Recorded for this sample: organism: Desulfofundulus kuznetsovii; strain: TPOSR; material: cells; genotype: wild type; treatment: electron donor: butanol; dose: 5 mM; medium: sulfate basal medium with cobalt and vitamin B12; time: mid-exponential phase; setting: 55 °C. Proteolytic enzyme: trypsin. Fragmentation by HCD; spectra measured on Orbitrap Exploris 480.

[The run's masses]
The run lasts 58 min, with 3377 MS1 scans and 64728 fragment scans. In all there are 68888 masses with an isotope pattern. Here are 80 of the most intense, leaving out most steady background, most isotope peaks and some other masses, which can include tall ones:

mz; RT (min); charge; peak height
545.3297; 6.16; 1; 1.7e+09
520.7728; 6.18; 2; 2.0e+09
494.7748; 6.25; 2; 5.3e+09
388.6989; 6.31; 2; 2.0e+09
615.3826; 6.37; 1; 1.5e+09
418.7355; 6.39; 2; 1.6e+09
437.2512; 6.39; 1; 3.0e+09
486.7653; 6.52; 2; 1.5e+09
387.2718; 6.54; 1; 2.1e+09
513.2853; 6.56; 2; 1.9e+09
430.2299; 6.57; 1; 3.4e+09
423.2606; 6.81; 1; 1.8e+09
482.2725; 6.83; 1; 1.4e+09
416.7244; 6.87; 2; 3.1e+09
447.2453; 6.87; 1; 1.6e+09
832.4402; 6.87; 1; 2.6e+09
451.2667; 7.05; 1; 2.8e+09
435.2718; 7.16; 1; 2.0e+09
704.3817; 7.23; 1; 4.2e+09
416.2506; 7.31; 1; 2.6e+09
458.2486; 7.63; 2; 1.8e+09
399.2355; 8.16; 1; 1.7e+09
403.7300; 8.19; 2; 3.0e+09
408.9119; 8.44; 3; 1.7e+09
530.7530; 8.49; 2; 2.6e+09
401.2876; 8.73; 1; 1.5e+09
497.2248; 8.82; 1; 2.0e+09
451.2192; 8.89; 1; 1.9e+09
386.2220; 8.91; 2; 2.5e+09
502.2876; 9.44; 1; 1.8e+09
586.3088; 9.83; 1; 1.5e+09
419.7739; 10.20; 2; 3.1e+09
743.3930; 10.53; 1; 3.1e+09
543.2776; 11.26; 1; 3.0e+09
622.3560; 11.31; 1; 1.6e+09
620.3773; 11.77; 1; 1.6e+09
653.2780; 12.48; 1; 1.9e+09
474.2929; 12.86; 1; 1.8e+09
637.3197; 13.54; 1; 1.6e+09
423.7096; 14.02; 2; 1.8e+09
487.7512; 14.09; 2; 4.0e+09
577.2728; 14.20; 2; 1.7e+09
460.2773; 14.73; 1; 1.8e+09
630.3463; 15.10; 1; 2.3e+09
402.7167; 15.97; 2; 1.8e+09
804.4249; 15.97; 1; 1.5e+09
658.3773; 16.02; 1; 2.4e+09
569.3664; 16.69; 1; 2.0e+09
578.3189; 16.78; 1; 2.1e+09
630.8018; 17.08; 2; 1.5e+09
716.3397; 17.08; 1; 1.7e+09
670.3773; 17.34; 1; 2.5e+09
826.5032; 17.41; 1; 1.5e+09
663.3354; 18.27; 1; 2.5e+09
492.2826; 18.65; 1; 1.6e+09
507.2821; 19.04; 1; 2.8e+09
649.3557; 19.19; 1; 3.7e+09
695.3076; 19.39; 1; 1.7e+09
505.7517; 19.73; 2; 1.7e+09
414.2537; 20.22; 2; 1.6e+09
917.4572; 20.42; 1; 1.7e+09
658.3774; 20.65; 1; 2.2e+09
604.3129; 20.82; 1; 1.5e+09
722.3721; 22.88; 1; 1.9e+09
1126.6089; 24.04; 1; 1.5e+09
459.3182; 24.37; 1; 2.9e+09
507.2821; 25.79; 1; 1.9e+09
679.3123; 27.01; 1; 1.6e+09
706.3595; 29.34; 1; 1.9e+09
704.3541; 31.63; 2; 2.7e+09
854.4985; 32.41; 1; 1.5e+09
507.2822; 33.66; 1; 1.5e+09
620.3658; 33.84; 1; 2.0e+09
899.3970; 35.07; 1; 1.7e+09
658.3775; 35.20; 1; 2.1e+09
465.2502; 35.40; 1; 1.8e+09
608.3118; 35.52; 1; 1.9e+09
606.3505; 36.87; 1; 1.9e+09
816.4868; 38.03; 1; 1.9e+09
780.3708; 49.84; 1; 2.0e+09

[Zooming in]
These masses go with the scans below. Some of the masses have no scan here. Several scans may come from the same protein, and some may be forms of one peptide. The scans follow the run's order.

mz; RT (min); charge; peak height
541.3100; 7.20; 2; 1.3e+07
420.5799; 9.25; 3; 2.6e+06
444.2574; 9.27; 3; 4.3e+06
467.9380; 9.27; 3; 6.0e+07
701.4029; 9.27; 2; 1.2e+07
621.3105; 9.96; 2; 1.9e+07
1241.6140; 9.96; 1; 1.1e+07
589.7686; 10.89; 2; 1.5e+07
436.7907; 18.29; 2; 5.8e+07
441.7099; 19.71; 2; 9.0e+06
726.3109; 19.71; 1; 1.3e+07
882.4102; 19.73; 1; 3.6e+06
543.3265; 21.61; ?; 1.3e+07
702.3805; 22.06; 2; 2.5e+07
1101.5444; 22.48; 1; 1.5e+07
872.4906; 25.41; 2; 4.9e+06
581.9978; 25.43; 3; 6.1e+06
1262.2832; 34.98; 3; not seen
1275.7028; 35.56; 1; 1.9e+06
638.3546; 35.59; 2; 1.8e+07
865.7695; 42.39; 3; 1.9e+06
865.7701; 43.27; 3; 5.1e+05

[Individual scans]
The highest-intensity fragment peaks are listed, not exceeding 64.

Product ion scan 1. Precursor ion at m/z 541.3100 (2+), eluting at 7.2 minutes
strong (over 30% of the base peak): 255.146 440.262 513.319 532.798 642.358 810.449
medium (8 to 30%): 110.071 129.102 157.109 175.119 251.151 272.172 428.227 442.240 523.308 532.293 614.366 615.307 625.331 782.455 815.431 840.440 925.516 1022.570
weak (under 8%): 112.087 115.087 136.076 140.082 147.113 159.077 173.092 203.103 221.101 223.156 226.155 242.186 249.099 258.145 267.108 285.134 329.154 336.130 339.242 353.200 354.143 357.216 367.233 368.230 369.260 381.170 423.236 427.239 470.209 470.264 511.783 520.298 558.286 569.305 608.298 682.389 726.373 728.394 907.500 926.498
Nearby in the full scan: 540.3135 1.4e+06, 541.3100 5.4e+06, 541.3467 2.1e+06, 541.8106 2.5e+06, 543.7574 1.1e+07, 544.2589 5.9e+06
Putative IDs:
1) RGSVLEPAPR - very strong
Source protein: Copper amine oxidase N-terminal domain-containing protein (SAMN02745219_02176, A0A1M6I0Y8, Desulfofundulus thermosubterraneus)
Peak assignments: 112.087 = imm(R-NH3), 157.109 = y1-H2O+, 175.119 = y1+, 255.146 = y2-NH3+, 272.172 = y2+, 357.216 = GSVL internal, 423.236 = y4-NH3+, 440.262 = y4+, 513.319 = b5+, 532.798 = p-NH3++, 569.305 = y5+, 614.366 = a6+, 625.331 = b6-NH3+, 642.358 = b6+, 682.389 = y6+, 782.455 = a8+, 810.449 = b8+, 907.500 = b9+, 925.516 = y9+

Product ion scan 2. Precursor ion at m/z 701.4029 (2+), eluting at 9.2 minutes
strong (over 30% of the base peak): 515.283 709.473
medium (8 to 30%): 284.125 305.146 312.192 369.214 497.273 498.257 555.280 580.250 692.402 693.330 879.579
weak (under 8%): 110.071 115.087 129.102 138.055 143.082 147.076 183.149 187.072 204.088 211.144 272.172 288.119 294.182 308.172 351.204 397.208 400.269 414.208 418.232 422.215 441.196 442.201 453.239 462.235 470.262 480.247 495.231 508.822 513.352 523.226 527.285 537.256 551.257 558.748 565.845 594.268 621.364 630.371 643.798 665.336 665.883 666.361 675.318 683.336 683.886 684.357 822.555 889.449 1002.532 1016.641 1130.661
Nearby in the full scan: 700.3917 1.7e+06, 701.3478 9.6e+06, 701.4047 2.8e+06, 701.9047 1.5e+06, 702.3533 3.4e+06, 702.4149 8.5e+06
Putative IDs:
1) AAEGGHGIPVIKPR - very strong
Source protein: L-lactate oxidase (SAMN02745218_00301, A0A1M4TH22, Desulfofundulus australicus)
Peak assignments: 110.071 = imm(H), 115.087 = a2+, 143.082 = b2+, 272.172 = y2+, 308.172 = HGI internal, 400.269 = y3+, 495.231 = a6+, 508.822 = y9++, 513.352 = y4+, 523.226 = b6+, 565.845 = y11++, 580.250 = b7+, 621.364 = y12-H2O++, 630.371 = y12++, 665.336 = a8+, 665.883 = y13++, 675.318 = b8-H2O+, 692.402 = p-H2O++, 693.330 = b8+, 709.473 = y6+, 822.555 = y7+, 879.579 = y8+, 889.449 = b10+, 1002.532 = b11+, 1016.641 = y9+

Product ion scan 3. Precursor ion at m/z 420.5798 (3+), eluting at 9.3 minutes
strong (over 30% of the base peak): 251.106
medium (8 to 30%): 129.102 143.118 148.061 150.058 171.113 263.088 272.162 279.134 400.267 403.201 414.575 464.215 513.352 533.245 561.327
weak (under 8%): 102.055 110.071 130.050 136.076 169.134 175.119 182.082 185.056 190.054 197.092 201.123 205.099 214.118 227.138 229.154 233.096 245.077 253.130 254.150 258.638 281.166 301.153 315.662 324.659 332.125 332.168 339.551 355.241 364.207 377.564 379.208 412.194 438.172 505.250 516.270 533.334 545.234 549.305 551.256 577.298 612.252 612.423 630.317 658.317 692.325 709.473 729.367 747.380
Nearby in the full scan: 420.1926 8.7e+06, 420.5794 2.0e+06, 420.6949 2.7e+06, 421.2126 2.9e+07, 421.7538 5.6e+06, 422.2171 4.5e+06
Relative to scan 2, this peptide measures about 142.07 Da lighter. The two peak together, so the shorter may have broken off the longer in the ion source. Shared peaks include scan 2's y3+, y4+ and y6+. Shifted by that mass: that scan's b7+ to 438.172 (b5+ here), b8+ to 551.256 (b6+ here), b10+ to 747.380 (b8+ here).
Putative IDs:
1) EGGHGIPVIKPR - very strong
Source protein: L-lactate oxidase (SAMN02745218_00301, A0A1M4TH22, Desulfofundulus australicus)
Peak assignments: 102.055 = a1+, 110.071 = imm(H), 175.119 = y1+, 324.659 = b7++, 339.551 = y9+++, 355.241 = y6++, 377.564 = y11+++, 400.267 = y3+, 414.575 = p-H2O+++, 438.172 = b5+, 513.352 = y4+, 533.245 = b6-H2O+, 551.256 = b6+, 612.423 = y5+, 709.473 = y6+, 729.367 = b8-H2O+, 747.380 = b8+

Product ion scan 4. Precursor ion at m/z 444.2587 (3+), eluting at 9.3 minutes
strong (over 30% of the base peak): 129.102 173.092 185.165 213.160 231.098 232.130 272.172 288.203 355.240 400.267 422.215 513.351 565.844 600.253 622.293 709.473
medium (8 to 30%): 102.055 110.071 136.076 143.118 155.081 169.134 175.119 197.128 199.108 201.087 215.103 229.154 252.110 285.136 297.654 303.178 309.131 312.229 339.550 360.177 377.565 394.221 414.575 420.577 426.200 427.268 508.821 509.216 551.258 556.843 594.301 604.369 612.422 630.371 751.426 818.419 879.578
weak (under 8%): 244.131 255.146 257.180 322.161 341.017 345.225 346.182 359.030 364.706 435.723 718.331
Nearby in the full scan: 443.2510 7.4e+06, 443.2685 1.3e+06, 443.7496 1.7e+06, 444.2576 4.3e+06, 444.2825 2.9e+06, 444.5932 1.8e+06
Relative to scan 3, the neutral mass is about 71.04 Da heavier. Shared peaks include that scan's y1+, y3+, y4+, y5+, y6+, y6++ and y11+++. Moved by the same mass, divided by the ion's charge: that scan's b5+ to 509.216 (b6+ here), b6+ to 622.293 (b7+ here), b7++ to 360.177 (b8++ here), b8+ to 818.419 (b9+ here).
Putative IDs:
1) AEGGHGIPVIKPR - very strong
Source protein: L-lactate oxidase (SAMN02745218_00301, A0A1M4TH22, Desulfofundulus australicus)
Peak assignments: 102.055 = imm(E), 110.071 = imm(H), 169.134 = PV-CO internal, 173.092 = a2+, 175.119 = y1+, 185.165 = VI-CO internal, 197.128 = PV internal, 201.087 = b2+, 213.160 = VI internal, 252.110 = GGH internal, 255.146 = y2-NH3+, 257.180 = y4++, 272.172 = y2+, 309.131 = GGHG internal, 355.240 = y6++, 360.177 = b8++, 377.565 = y11+++, 400.267 = y3+, 420.577 = y12+++, 508.821 = y9++, 509.216 = b6+, 513.351 = y4+, 565.844 = y11++, 594.301 = a7+, 612.422 = y5+, 622.293 = b7+, 630.371 = y12++, 709.473 = y6+, 818.419 = b9+, 879.578 = y8+

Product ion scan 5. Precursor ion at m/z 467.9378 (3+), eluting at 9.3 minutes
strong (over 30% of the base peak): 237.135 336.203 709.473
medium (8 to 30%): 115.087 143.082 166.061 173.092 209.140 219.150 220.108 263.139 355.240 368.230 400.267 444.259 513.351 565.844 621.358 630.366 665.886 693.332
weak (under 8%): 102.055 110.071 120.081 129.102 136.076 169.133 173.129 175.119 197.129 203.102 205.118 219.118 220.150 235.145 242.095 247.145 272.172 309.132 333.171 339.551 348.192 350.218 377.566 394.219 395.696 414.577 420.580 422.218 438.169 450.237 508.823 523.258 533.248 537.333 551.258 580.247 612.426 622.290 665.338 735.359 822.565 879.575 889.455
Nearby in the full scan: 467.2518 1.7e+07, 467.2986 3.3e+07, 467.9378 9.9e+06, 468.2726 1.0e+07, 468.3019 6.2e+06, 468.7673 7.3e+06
The same neutral mass as scan 2, at another charge and at about the same time. The peaks in common include that scan's y3+, y4+, y6+, y8+, y9++, y11++, y12++ and y13++.
Putative IDs:
1) AAEGGHGIPVIKPR - very strong
Source protein: L-lactate oxidase (SAMN02745218_00301, A0A1M4TH22, Desulfofundulus australicus)
Peak assignments: 102.055 = imm(E), 110.071 = imm(H), 115.087 = a2+, 143.082 = b2+, 175.119 = y1+, 272.172 = y2+, 309.132 = GGHG internal, 355.240 = y6++, 377.566 = y11+++, 395.696 = b9++, 400.267 = y3+, 420.580 = y12+++, 444.259 = y13+++, 508.823 = y9++, 513.351 = y4+, 537.333 = y10++, 565.844 = y11++, 580.247 = b7+, 612.426 = y5+, 621.358 = y12-H2O++, 630.366 = y12++, 665.338 = a8+, 665.886 = y13++, 693.332 = b8+, 709.473 = y6+, 879.575 = y8+, 889.455 = b10+

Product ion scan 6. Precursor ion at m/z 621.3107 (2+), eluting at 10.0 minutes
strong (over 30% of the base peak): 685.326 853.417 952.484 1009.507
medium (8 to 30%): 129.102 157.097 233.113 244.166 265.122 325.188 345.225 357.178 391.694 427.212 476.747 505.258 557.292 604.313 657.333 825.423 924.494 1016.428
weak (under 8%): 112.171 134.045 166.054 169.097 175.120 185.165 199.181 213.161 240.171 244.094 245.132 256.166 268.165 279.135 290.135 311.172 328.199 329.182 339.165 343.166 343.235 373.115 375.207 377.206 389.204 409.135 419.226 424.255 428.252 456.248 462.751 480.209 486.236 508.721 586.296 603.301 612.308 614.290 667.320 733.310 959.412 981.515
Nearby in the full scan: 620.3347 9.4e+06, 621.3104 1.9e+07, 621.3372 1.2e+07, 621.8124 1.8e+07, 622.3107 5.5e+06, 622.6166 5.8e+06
Putative IDs:
1) RAEEAGAPAVGVD - very strong
Source protein: L-lactate oxidase (SAMN02745218_00301, A0A1M4TH22, Desulfofundulus australicus)
Peak assignments: 129.102 = VG-CO internal, 134.045 = y1+, 157.097 = VG internal, 169.097 = AP internal, 233.113 = y2+, 256.166 = VGV internal, 268.165 = PAV internal, 290.135 = y3+, 325.188 = PAVG internal, 343.166 = b7++, 389.204 = y4+, 391.694 = b8++, 424.255 = PAVGV internal, 427.212 = b9++, 476.747 = b10++, 486.236 = b4+, 505.258 = b11++, 557.292 = y6+, 586.296 = a6+, 612.308 = p-H2O++, 614.290 = b6+, 657.333 = a7+, 667.320 = b7-H2O+, 685.326 = b7+, 825.423 = a9+, 853.417 = b9+, 924.494 = a10+, 952.484 = b10+, 981.515 = a11+, 1009.507 = b11+

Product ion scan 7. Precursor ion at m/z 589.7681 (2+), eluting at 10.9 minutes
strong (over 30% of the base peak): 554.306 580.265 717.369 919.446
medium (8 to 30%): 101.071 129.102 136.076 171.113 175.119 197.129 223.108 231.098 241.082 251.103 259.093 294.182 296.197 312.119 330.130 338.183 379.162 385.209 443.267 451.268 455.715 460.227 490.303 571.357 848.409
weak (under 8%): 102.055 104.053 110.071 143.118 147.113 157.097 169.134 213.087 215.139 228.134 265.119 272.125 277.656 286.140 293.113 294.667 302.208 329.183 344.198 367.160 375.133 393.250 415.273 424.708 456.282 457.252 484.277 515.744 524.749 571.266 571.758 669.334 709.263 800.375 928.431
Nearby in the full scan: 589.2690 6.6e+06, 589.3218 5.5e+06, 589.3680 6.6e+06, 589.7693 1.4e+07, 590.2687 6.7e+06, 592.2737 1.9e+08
Putative IDs:
1) SYQMDPPNAR - very strong
Source protein: Delta-aminolevulinic acid dehydratase (SAMN02745219_03070, A0A1M6L797, Desulfofundulus thermosubterraneus)
Peak assignments: 101.071 = imm(Q), 104.053 = imm(M), 136.076 = imm(Y), 175.119 = y1+, 223.108 = a2+, 251.103 = b2+, 277.656 = y5++, 375.133 = QMD internal, 379.162 = b3+, 455.715 = y8-H2O++, 457.252 = y4+, 554.306 = y5+, 669.334 = y6+, 800.375 = y7+, 928.431 = y8+

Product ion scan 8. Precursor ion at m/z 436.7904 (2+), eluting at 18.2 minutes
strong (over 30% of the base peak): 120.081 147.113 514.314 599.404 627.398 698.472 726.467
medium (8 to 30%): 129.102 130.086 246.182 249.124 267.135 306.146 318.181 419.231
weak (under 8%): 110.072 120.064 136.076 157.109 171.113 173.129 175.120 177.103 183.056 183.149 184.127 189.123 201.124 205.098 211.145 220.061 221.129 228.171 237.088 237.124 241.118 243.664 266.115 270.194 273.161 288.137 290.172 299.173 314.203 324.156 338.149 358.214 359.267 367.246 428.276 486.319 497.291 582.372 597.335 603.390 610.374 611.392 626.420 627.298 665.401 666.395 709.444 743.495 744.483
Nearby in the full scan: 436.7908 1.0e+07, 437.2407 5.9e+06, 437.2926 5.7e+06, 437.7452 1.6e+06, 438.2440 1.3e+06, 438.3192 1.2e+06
Putative IDs:
1) RLPFIVK - strong
Source protein: L-lactate oxidase (SAMN02745218_00301, A0A1M4TH22, Desulfofundulus australicus)
Peak assignments: 120.081 = imm(F), 129.102 = y1-H2O+, 130.086 = y1-NH3+, 147.113 = y1+, 183.149 = LP-CO internal, 211.145 = LP internal, 228.171 = y2-H2O+, 246.182 = y2+, 270.194 = b2+, 314.203 = b5++, 358.214 = LPF internal, 359.267 = y3+, 367.246 = b3+, 428.276 = p-NH3++, 486.319 = a4+, 497.291 = b4-NH3+, 514.314 = b4+, 599.404 = a5+, 603.390 = y5+, 610.374 = b5-NH3+, 627.398 = b5+, 698.472 = a6+, 709.444 = b6-NH3+, 726.467 = b6+

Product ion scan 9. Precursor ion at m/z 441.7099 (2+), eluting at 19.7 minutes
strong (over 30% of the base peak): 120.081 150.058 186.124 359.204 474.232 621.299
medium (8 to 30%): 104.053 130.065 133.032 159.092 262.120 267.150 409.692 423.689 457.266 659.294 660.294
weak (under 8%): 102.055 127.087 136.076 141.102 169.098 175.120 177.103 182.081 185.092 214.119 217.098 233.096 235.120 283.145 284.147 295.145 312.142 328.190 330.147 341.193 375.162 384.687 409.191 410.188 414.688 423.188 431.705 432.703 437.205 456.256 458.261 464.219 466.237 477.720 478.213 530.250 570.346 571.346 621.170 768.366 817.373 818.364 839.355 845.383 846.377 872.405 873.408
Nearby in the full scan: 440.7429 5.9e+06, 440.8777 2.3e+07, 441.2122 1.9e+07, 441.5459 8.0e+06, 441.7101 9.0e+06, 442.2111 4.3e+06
Putative IDs:
1) GGFFDPSR - very strong
Source protein: Copper amine oxidase N-terminal domain-containing protein (SAMN02745219_02176, A0A1M6I0Y8, Desulfofundulus thermosubterraneus)
Peak assignments: 120.081 = imm(F), 175.120 = y1+, 185.092 = PS internal, 262.120 = b3+, 267.150 = FF-CO internal, 295.145 = FF internal, 341.193 = y3-H2O+, 359.204 = y3+, 384.687 = y6++, 409.191 = b4+, 432.703 = p-H2O++, 474.232 = y4+, 621.299 = y5+, 768.366 = y6+

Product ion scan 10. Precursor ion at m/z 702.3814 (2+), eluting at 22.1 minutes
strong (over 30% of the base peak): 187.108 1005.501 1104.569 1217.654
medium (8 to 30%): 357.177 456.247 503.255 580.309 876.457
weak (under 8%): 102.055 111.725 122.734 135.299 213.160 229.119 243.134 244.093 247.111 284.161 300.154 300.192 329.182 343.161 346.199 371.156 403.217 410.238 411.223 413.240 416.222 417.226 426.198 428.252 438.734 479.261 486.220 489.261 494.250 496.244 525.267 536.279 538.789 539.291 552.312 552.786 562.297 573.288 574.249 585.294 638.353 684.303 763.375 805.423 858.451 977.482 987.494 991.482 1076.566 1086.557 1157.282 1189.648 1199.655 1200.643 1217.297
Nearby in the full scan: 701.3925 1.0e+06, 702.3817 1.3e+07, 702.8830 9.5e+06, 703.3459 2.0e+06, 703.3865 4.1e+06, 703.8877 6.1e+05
Putative IDs:
1) ILDHTPGAAEVLPA - very strong
Source protein: L-lactate oxidase (SAMN02745218_00301, A0A1M4TH22, Desulfofundulus australicus)
Peak assignments: 102.055 = imm(E), 187.108 = y2+, 213.160 = VL internal, 229.119 = LD internal, 300.154 = AEV internal, 300.192 = y3+, 403.217 = b8++, 413.240 = AEVL internal, 426.198 = PGAAE internal, 438.734 = b9++, 479.261 = b4+, 494.250 = b10-H2O++, 503.255 = b10++, 525.267 = PGAAEV internal, 552.312 = a5+, 552.786 = b11++, 562.297 = b5-H2O+, 580.309 = b5+, 805.423 = b8+, 858.451 = b9-H2O+, 876.457 = b9+, 987.494 = b10-H2O+, 1005.501 = b10+, 1086.557 = b11-H2O+, 1104.569 = b11+, 1217.654 = b12+

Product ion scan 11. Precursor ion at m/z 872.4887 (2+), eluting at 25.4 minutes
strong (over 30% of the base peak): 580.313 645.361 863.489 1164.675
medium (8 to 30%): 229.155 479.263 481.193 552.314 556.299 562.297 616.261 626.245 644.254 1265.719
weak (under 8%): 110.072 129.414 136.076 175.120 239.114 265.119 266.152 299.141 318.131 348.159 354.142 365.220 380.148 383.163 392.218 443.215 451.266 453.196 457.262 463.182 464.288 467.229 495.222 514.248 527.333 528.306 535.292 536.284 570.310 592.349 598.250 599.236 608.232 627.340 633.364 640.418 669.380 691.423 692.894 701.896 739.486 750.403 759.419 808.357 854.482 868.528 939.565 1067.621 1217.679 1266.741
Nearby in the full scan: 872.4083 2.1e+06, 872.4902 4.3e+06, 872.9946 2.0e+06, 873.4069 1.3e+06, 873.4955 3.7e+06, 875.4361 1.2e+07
Relative to scan 10, this peptide measures about 340.21 Da heavier. The peaks in common include that scan's b4+ and b5+. Shifted by that mass: scan 10's y2+ to 527.333 (y5+ here), y3+ to 640.418 (y6+ here).
Putative IDs:
1) ILDHTPGAAEVLPAIAR - strong
Source protein: L-lactate oxidase (SAMN02745218_00301, A0A1M4TH22, Desulfofundulus australicus)
Peak assignments: 110.072 = imm(H), 175.120 = y1+, 239.114 = HT internal, 354.142 = DHT internal, 451.266 = a4+, 467.229 = LDHT internal, 479.263 = b4+, 527.333 = y5+, 552.314 = a5+, 562.297 = b5-H2O+, 580.313 = b5+, 633.364 = y13++, 640.418 = y6+, 692.894 = y14-H2O++, 701.896 = y14++, 739.486 = y7+, 750.403 = y15-H2O++, 759.419 = y15++, 863.489 = p-H2O++, 868.528 = y8+, 939.565 = y9+, 1067.621 = y11+, 1164.675 = y12+, 1265.719 = y13+

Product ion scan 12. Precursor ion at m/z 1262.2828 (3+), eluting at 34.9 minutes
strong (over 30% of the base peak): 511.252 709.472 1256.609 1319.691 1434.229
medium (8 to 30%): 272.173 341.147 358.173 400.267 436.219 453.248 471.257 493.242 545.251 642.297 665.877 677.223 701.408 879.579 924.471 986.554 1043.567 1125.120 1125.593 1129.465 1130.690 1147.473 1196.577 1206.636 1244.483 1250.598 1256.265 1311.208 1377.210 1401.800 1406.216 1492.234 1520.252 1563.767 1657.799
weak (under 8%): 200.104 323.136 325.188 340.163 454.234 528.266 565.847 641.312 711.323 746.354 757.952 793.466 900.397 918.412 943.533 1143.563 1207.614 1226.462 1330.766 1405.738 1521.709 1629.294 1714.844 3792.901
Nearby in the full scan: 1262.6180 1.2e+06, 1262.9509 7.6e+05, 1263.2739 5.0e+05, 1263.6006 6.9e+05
Putative IDs: unassigned

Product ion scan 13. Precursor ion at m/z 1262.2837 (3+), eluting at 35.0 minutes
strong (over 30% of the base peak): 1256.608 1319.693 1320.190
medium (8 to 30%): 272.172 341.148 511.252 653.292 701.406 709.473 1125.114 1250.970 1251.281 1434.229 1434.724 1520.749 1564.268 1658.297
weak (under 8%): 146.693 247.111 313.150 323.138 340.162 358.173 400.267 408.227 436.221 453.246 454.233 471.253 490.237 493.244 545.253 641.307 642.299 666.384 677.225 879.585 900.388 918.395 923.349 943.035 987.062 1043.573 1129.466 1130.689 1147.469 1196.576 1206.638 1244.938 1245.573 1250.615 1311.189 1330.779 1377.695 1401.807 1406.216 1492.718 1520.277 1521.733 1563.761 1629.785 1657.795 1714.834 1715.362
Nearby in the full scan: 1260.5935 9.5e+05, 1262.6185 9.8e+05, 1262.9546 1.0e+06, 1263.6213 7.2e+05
Putative IDs: none found

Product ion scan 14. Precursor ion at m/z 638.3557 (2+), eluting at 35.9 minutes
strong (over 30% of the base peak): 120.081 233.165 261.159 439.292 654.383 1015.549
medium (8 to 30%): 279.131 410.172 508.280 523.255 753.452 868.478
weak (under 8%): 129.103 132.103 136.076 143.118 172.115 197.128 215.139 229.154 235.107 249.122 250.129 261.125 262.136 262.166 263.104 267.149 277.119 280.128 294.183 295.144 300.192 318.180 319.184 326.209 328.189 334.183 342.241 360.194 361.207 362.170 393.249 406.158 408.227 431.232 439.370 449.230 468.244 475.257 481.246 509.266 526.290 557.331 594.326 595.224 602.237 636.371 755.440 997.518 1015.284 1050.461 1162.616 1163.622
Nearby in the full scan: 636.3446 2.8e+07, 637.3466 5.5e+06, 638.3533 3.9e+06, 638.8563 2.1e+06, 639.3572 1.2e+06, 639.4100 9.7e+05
Putative IDs:
1) LFFDVPPVVDK - very strong
Source protein: Copper amine oxidase N-terminal domain-containing protein (SAMN02745219_02176, A0A1M6I0Y8, Desulfofundulus thermosubterraneus)
Peak assignments: 120.081 = imm(F), 129.103 = y1-H2O+, 197.128 = VP internal, 233.165 = a2+, 235.107 = FD-CO internal, 261.159 = b2+, 262.136 = y2+, 263.104 = FD internal, 267.149 = FF-CO internal, 294.183 = VPP internal, 295.144 = FF internal, 319.184 = y6-NH3++, 361.207 = y3+, 362.170 = FDV internal, 393.249 = VPPV internal, 408.227 = b3+, 410.172 = FFD internal, 508.280 = y9++, 523.255 = b4+, 557.331 = y5+, 636.371 = y6-H2O+, 654.383 = y6+, 753.452 = y7+, 868.478 = y8+, 1015.549 = y9+, 1162.616 = y10+, 1163.622 = y10+ M+1

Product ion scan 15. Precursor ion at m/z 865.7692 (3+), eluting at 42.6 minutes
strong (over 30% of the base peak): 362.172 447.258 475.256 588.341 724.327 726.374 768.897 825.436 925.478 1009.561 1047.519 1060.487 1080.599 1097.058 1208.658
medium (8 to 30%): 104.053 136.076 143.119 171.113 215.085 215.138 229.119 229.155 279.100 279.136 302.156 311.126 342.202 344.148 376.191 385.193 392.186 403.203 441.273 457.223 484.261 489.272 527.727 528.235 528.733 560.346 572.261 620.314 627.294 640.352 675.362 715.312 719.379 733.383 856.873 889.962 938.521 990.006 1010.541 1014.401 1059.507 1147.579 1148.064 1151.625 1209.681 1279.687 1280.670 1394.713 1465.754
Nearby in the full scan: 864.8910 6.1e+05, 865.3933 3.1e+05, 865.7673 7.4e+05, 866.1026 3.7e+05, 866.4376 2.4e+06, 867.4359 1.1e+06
Putative IDs:
1) GIMTVDEAELAADAGAAAIVVSNHGGR - very strong
Source protein: L-lactate oxidase (SAMN02745218_00301, A0A1M4TH22, Desulfofundulus australicus)
Peak assignments: 104.053 = imm(M), 143.119 = a2+, 171.113 = b2+, 302.156 = b3+, 344.148 = VDE internal, 385.193 = b4-H2O+, 403.203 = b4+, 484.261 = b5-H2O+, 627.294 = y6+, 640.352 = y14++, 726.374 = y7+, 733.383 = y16++, 768.897 = y17++, 825.436 = y8+, 889.962 = y19++, 925.478 = y20++, 938.521 = y9+, 990.006 = y21++, 1009.561 = y10+, 1047.519 = y22++, 1059.507 = b10+, 1080.599 = y11+, 1097.058 = y23++, 1147.579 = y24++, 1151.625 = y12+, 1208.658 = y13+, 1279.687 = y14+, 1394.713 = y15+, 1465.754 = y16+

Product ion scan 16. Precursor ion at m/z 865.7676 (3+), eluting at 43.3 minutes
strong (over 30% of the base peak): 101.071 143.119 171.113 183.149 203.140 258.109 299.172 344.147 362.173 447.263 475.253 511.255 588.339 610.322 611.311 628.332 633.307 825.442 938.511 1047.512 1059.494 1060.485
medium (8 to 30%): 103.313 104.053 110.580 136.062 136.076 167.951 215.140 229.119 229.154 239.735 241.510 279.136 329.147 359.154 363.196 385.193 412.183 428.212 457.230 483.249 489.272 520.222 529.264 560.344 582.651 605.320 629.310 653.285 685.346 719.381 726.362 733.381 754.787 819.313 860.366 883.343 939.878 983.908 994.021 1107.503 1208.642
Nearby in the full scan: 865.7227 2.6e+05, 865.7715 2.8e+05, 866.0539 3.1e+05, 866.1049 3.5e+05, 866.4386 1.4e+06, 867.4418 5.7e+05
The same precursor as scan 15. Shared peaks include scan 15's b2+, b10+, y7+, y8+, y9+, y13+, y16++ and y22++.
Putative IDs:
1) GIMTVDEAELAADAGAAAIVVSNHGGR - strong
Source protein: L-lactate oxidase (SAMN02745218_00301, A0A1M4TH22, Desulfofundulus australicus)
Peak assignments: 104.053 = imm(M), 143.119 = a2+, 171.113 = b2+, 258.109 = AAD internal, 329.147 = AADA internal, 344.147 = VDE internal, 385.193 = b4-H2O+, 726.362 = y7+, 733.381 = y16++, 825.442 = y8+, 938.511 = y9+, 1047.512 = y22++, 1059.494 = b10+, 1208.642 = y13+

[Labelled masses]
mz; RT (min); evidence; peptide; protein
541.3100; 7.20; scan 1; RGSVLEPAPR; Copper amine oxidase N-terminal domain-containing protein (A0A1M6I0Y8)
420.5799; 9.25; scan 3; EGGHGIPVIKPR; L-lactate oxidase (A0A1M4TH22)
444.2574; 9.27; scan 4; AEGGHGIPVIKPR; L-lactate oxidase (A0A1M4TH22)
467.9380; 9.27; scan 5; AAEGGHGIPVIKPR; L-lactate oxidase (A0A1M4TH22)
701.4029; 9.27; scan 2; AAEGGHGIPVIKPR; L-lactate oxidase (A0A1M4TH22)
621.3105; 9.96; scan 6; RAEEAGAPAVGVD; L-lactate oxidase (A0A1M4TH22)
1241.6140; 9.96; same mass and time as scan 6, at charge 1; RAEEAGAPAVGVD; L-lactate oxidase (A0A1M4TH22)
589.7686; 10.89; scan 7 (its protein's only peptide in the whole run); SYQMDPPNAR; Delta-aminolevulinic acid dehydratase (A0A1M6L797) (rests on one peptide)
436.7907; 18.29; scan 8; RLPFIVK; L-lactate oxidase (A0A1M4TH22)
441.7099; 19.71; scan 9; GGFFDPSR; Copper amine oxidase N-terminal domain-containing protein (A0A1M6I0Y8)
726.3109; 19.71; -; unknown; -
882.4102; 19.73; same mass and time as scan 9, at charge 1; GGFFDPSR; Copper amine oxidase N-terminal domain-containing protein (A0A1M6I0Y8)
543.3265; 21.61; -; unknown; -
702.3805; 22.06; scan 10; ILDHTPGAAEVLPA; L-lactate oxidase (A0A1M4TH22)
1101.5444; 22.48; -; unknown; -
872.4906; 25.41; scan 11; ILDHTPGAAEVLPAIAR; L-lactate oxidase (A0A1M4TH22)
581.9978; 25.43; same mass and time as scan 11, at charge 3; ILDHTPGAAEVLPAIAR; L-lactate oxidase (A0A1M4TH22)
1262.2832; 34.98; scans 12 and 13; unknown; -
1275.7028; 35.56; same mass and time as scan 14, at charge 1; LFFDVPPVVDK; Copper amine oxidase N-terminal domain-containing protein (A0A1M6I0Y8)
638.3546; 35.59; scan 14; LFFDVPPVVDK; Copper amine oxidase N-terminal domain-containing protein (A0A1M6I0Y8)
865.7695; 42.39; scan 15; GIMTVDEAELAADAGAAAIVVSNHGGR; L-lactate oxidase (A0A1M4TH22)
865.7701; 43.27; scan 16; GIMTVDEAELAADAGAAAIVVSNHGGR; L-lactate oxidase (A0A1M4TH22)

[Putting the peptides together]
- Scans 1, 9 and 14: 3 peptides of Copper amine oxidase N-terminal domain-containing protein (SAMN02745219_02176, A0A1M6I0Y8, Desulfofundulus thermosubterraneus). These scans cover residues 131-138, 312-321 and 413-423 of its 520 residues.
- Scans 2, 3, 4, 5, 6, 8, 10, 11, 15 and 16: 8 peptides of L-lactate oxidase (SAMN02745218_00301, A0A1M4TH22, Desulfofundulus australicus). These scans cover residues 138-151, 162-174 and 206-256 of its 344 residues.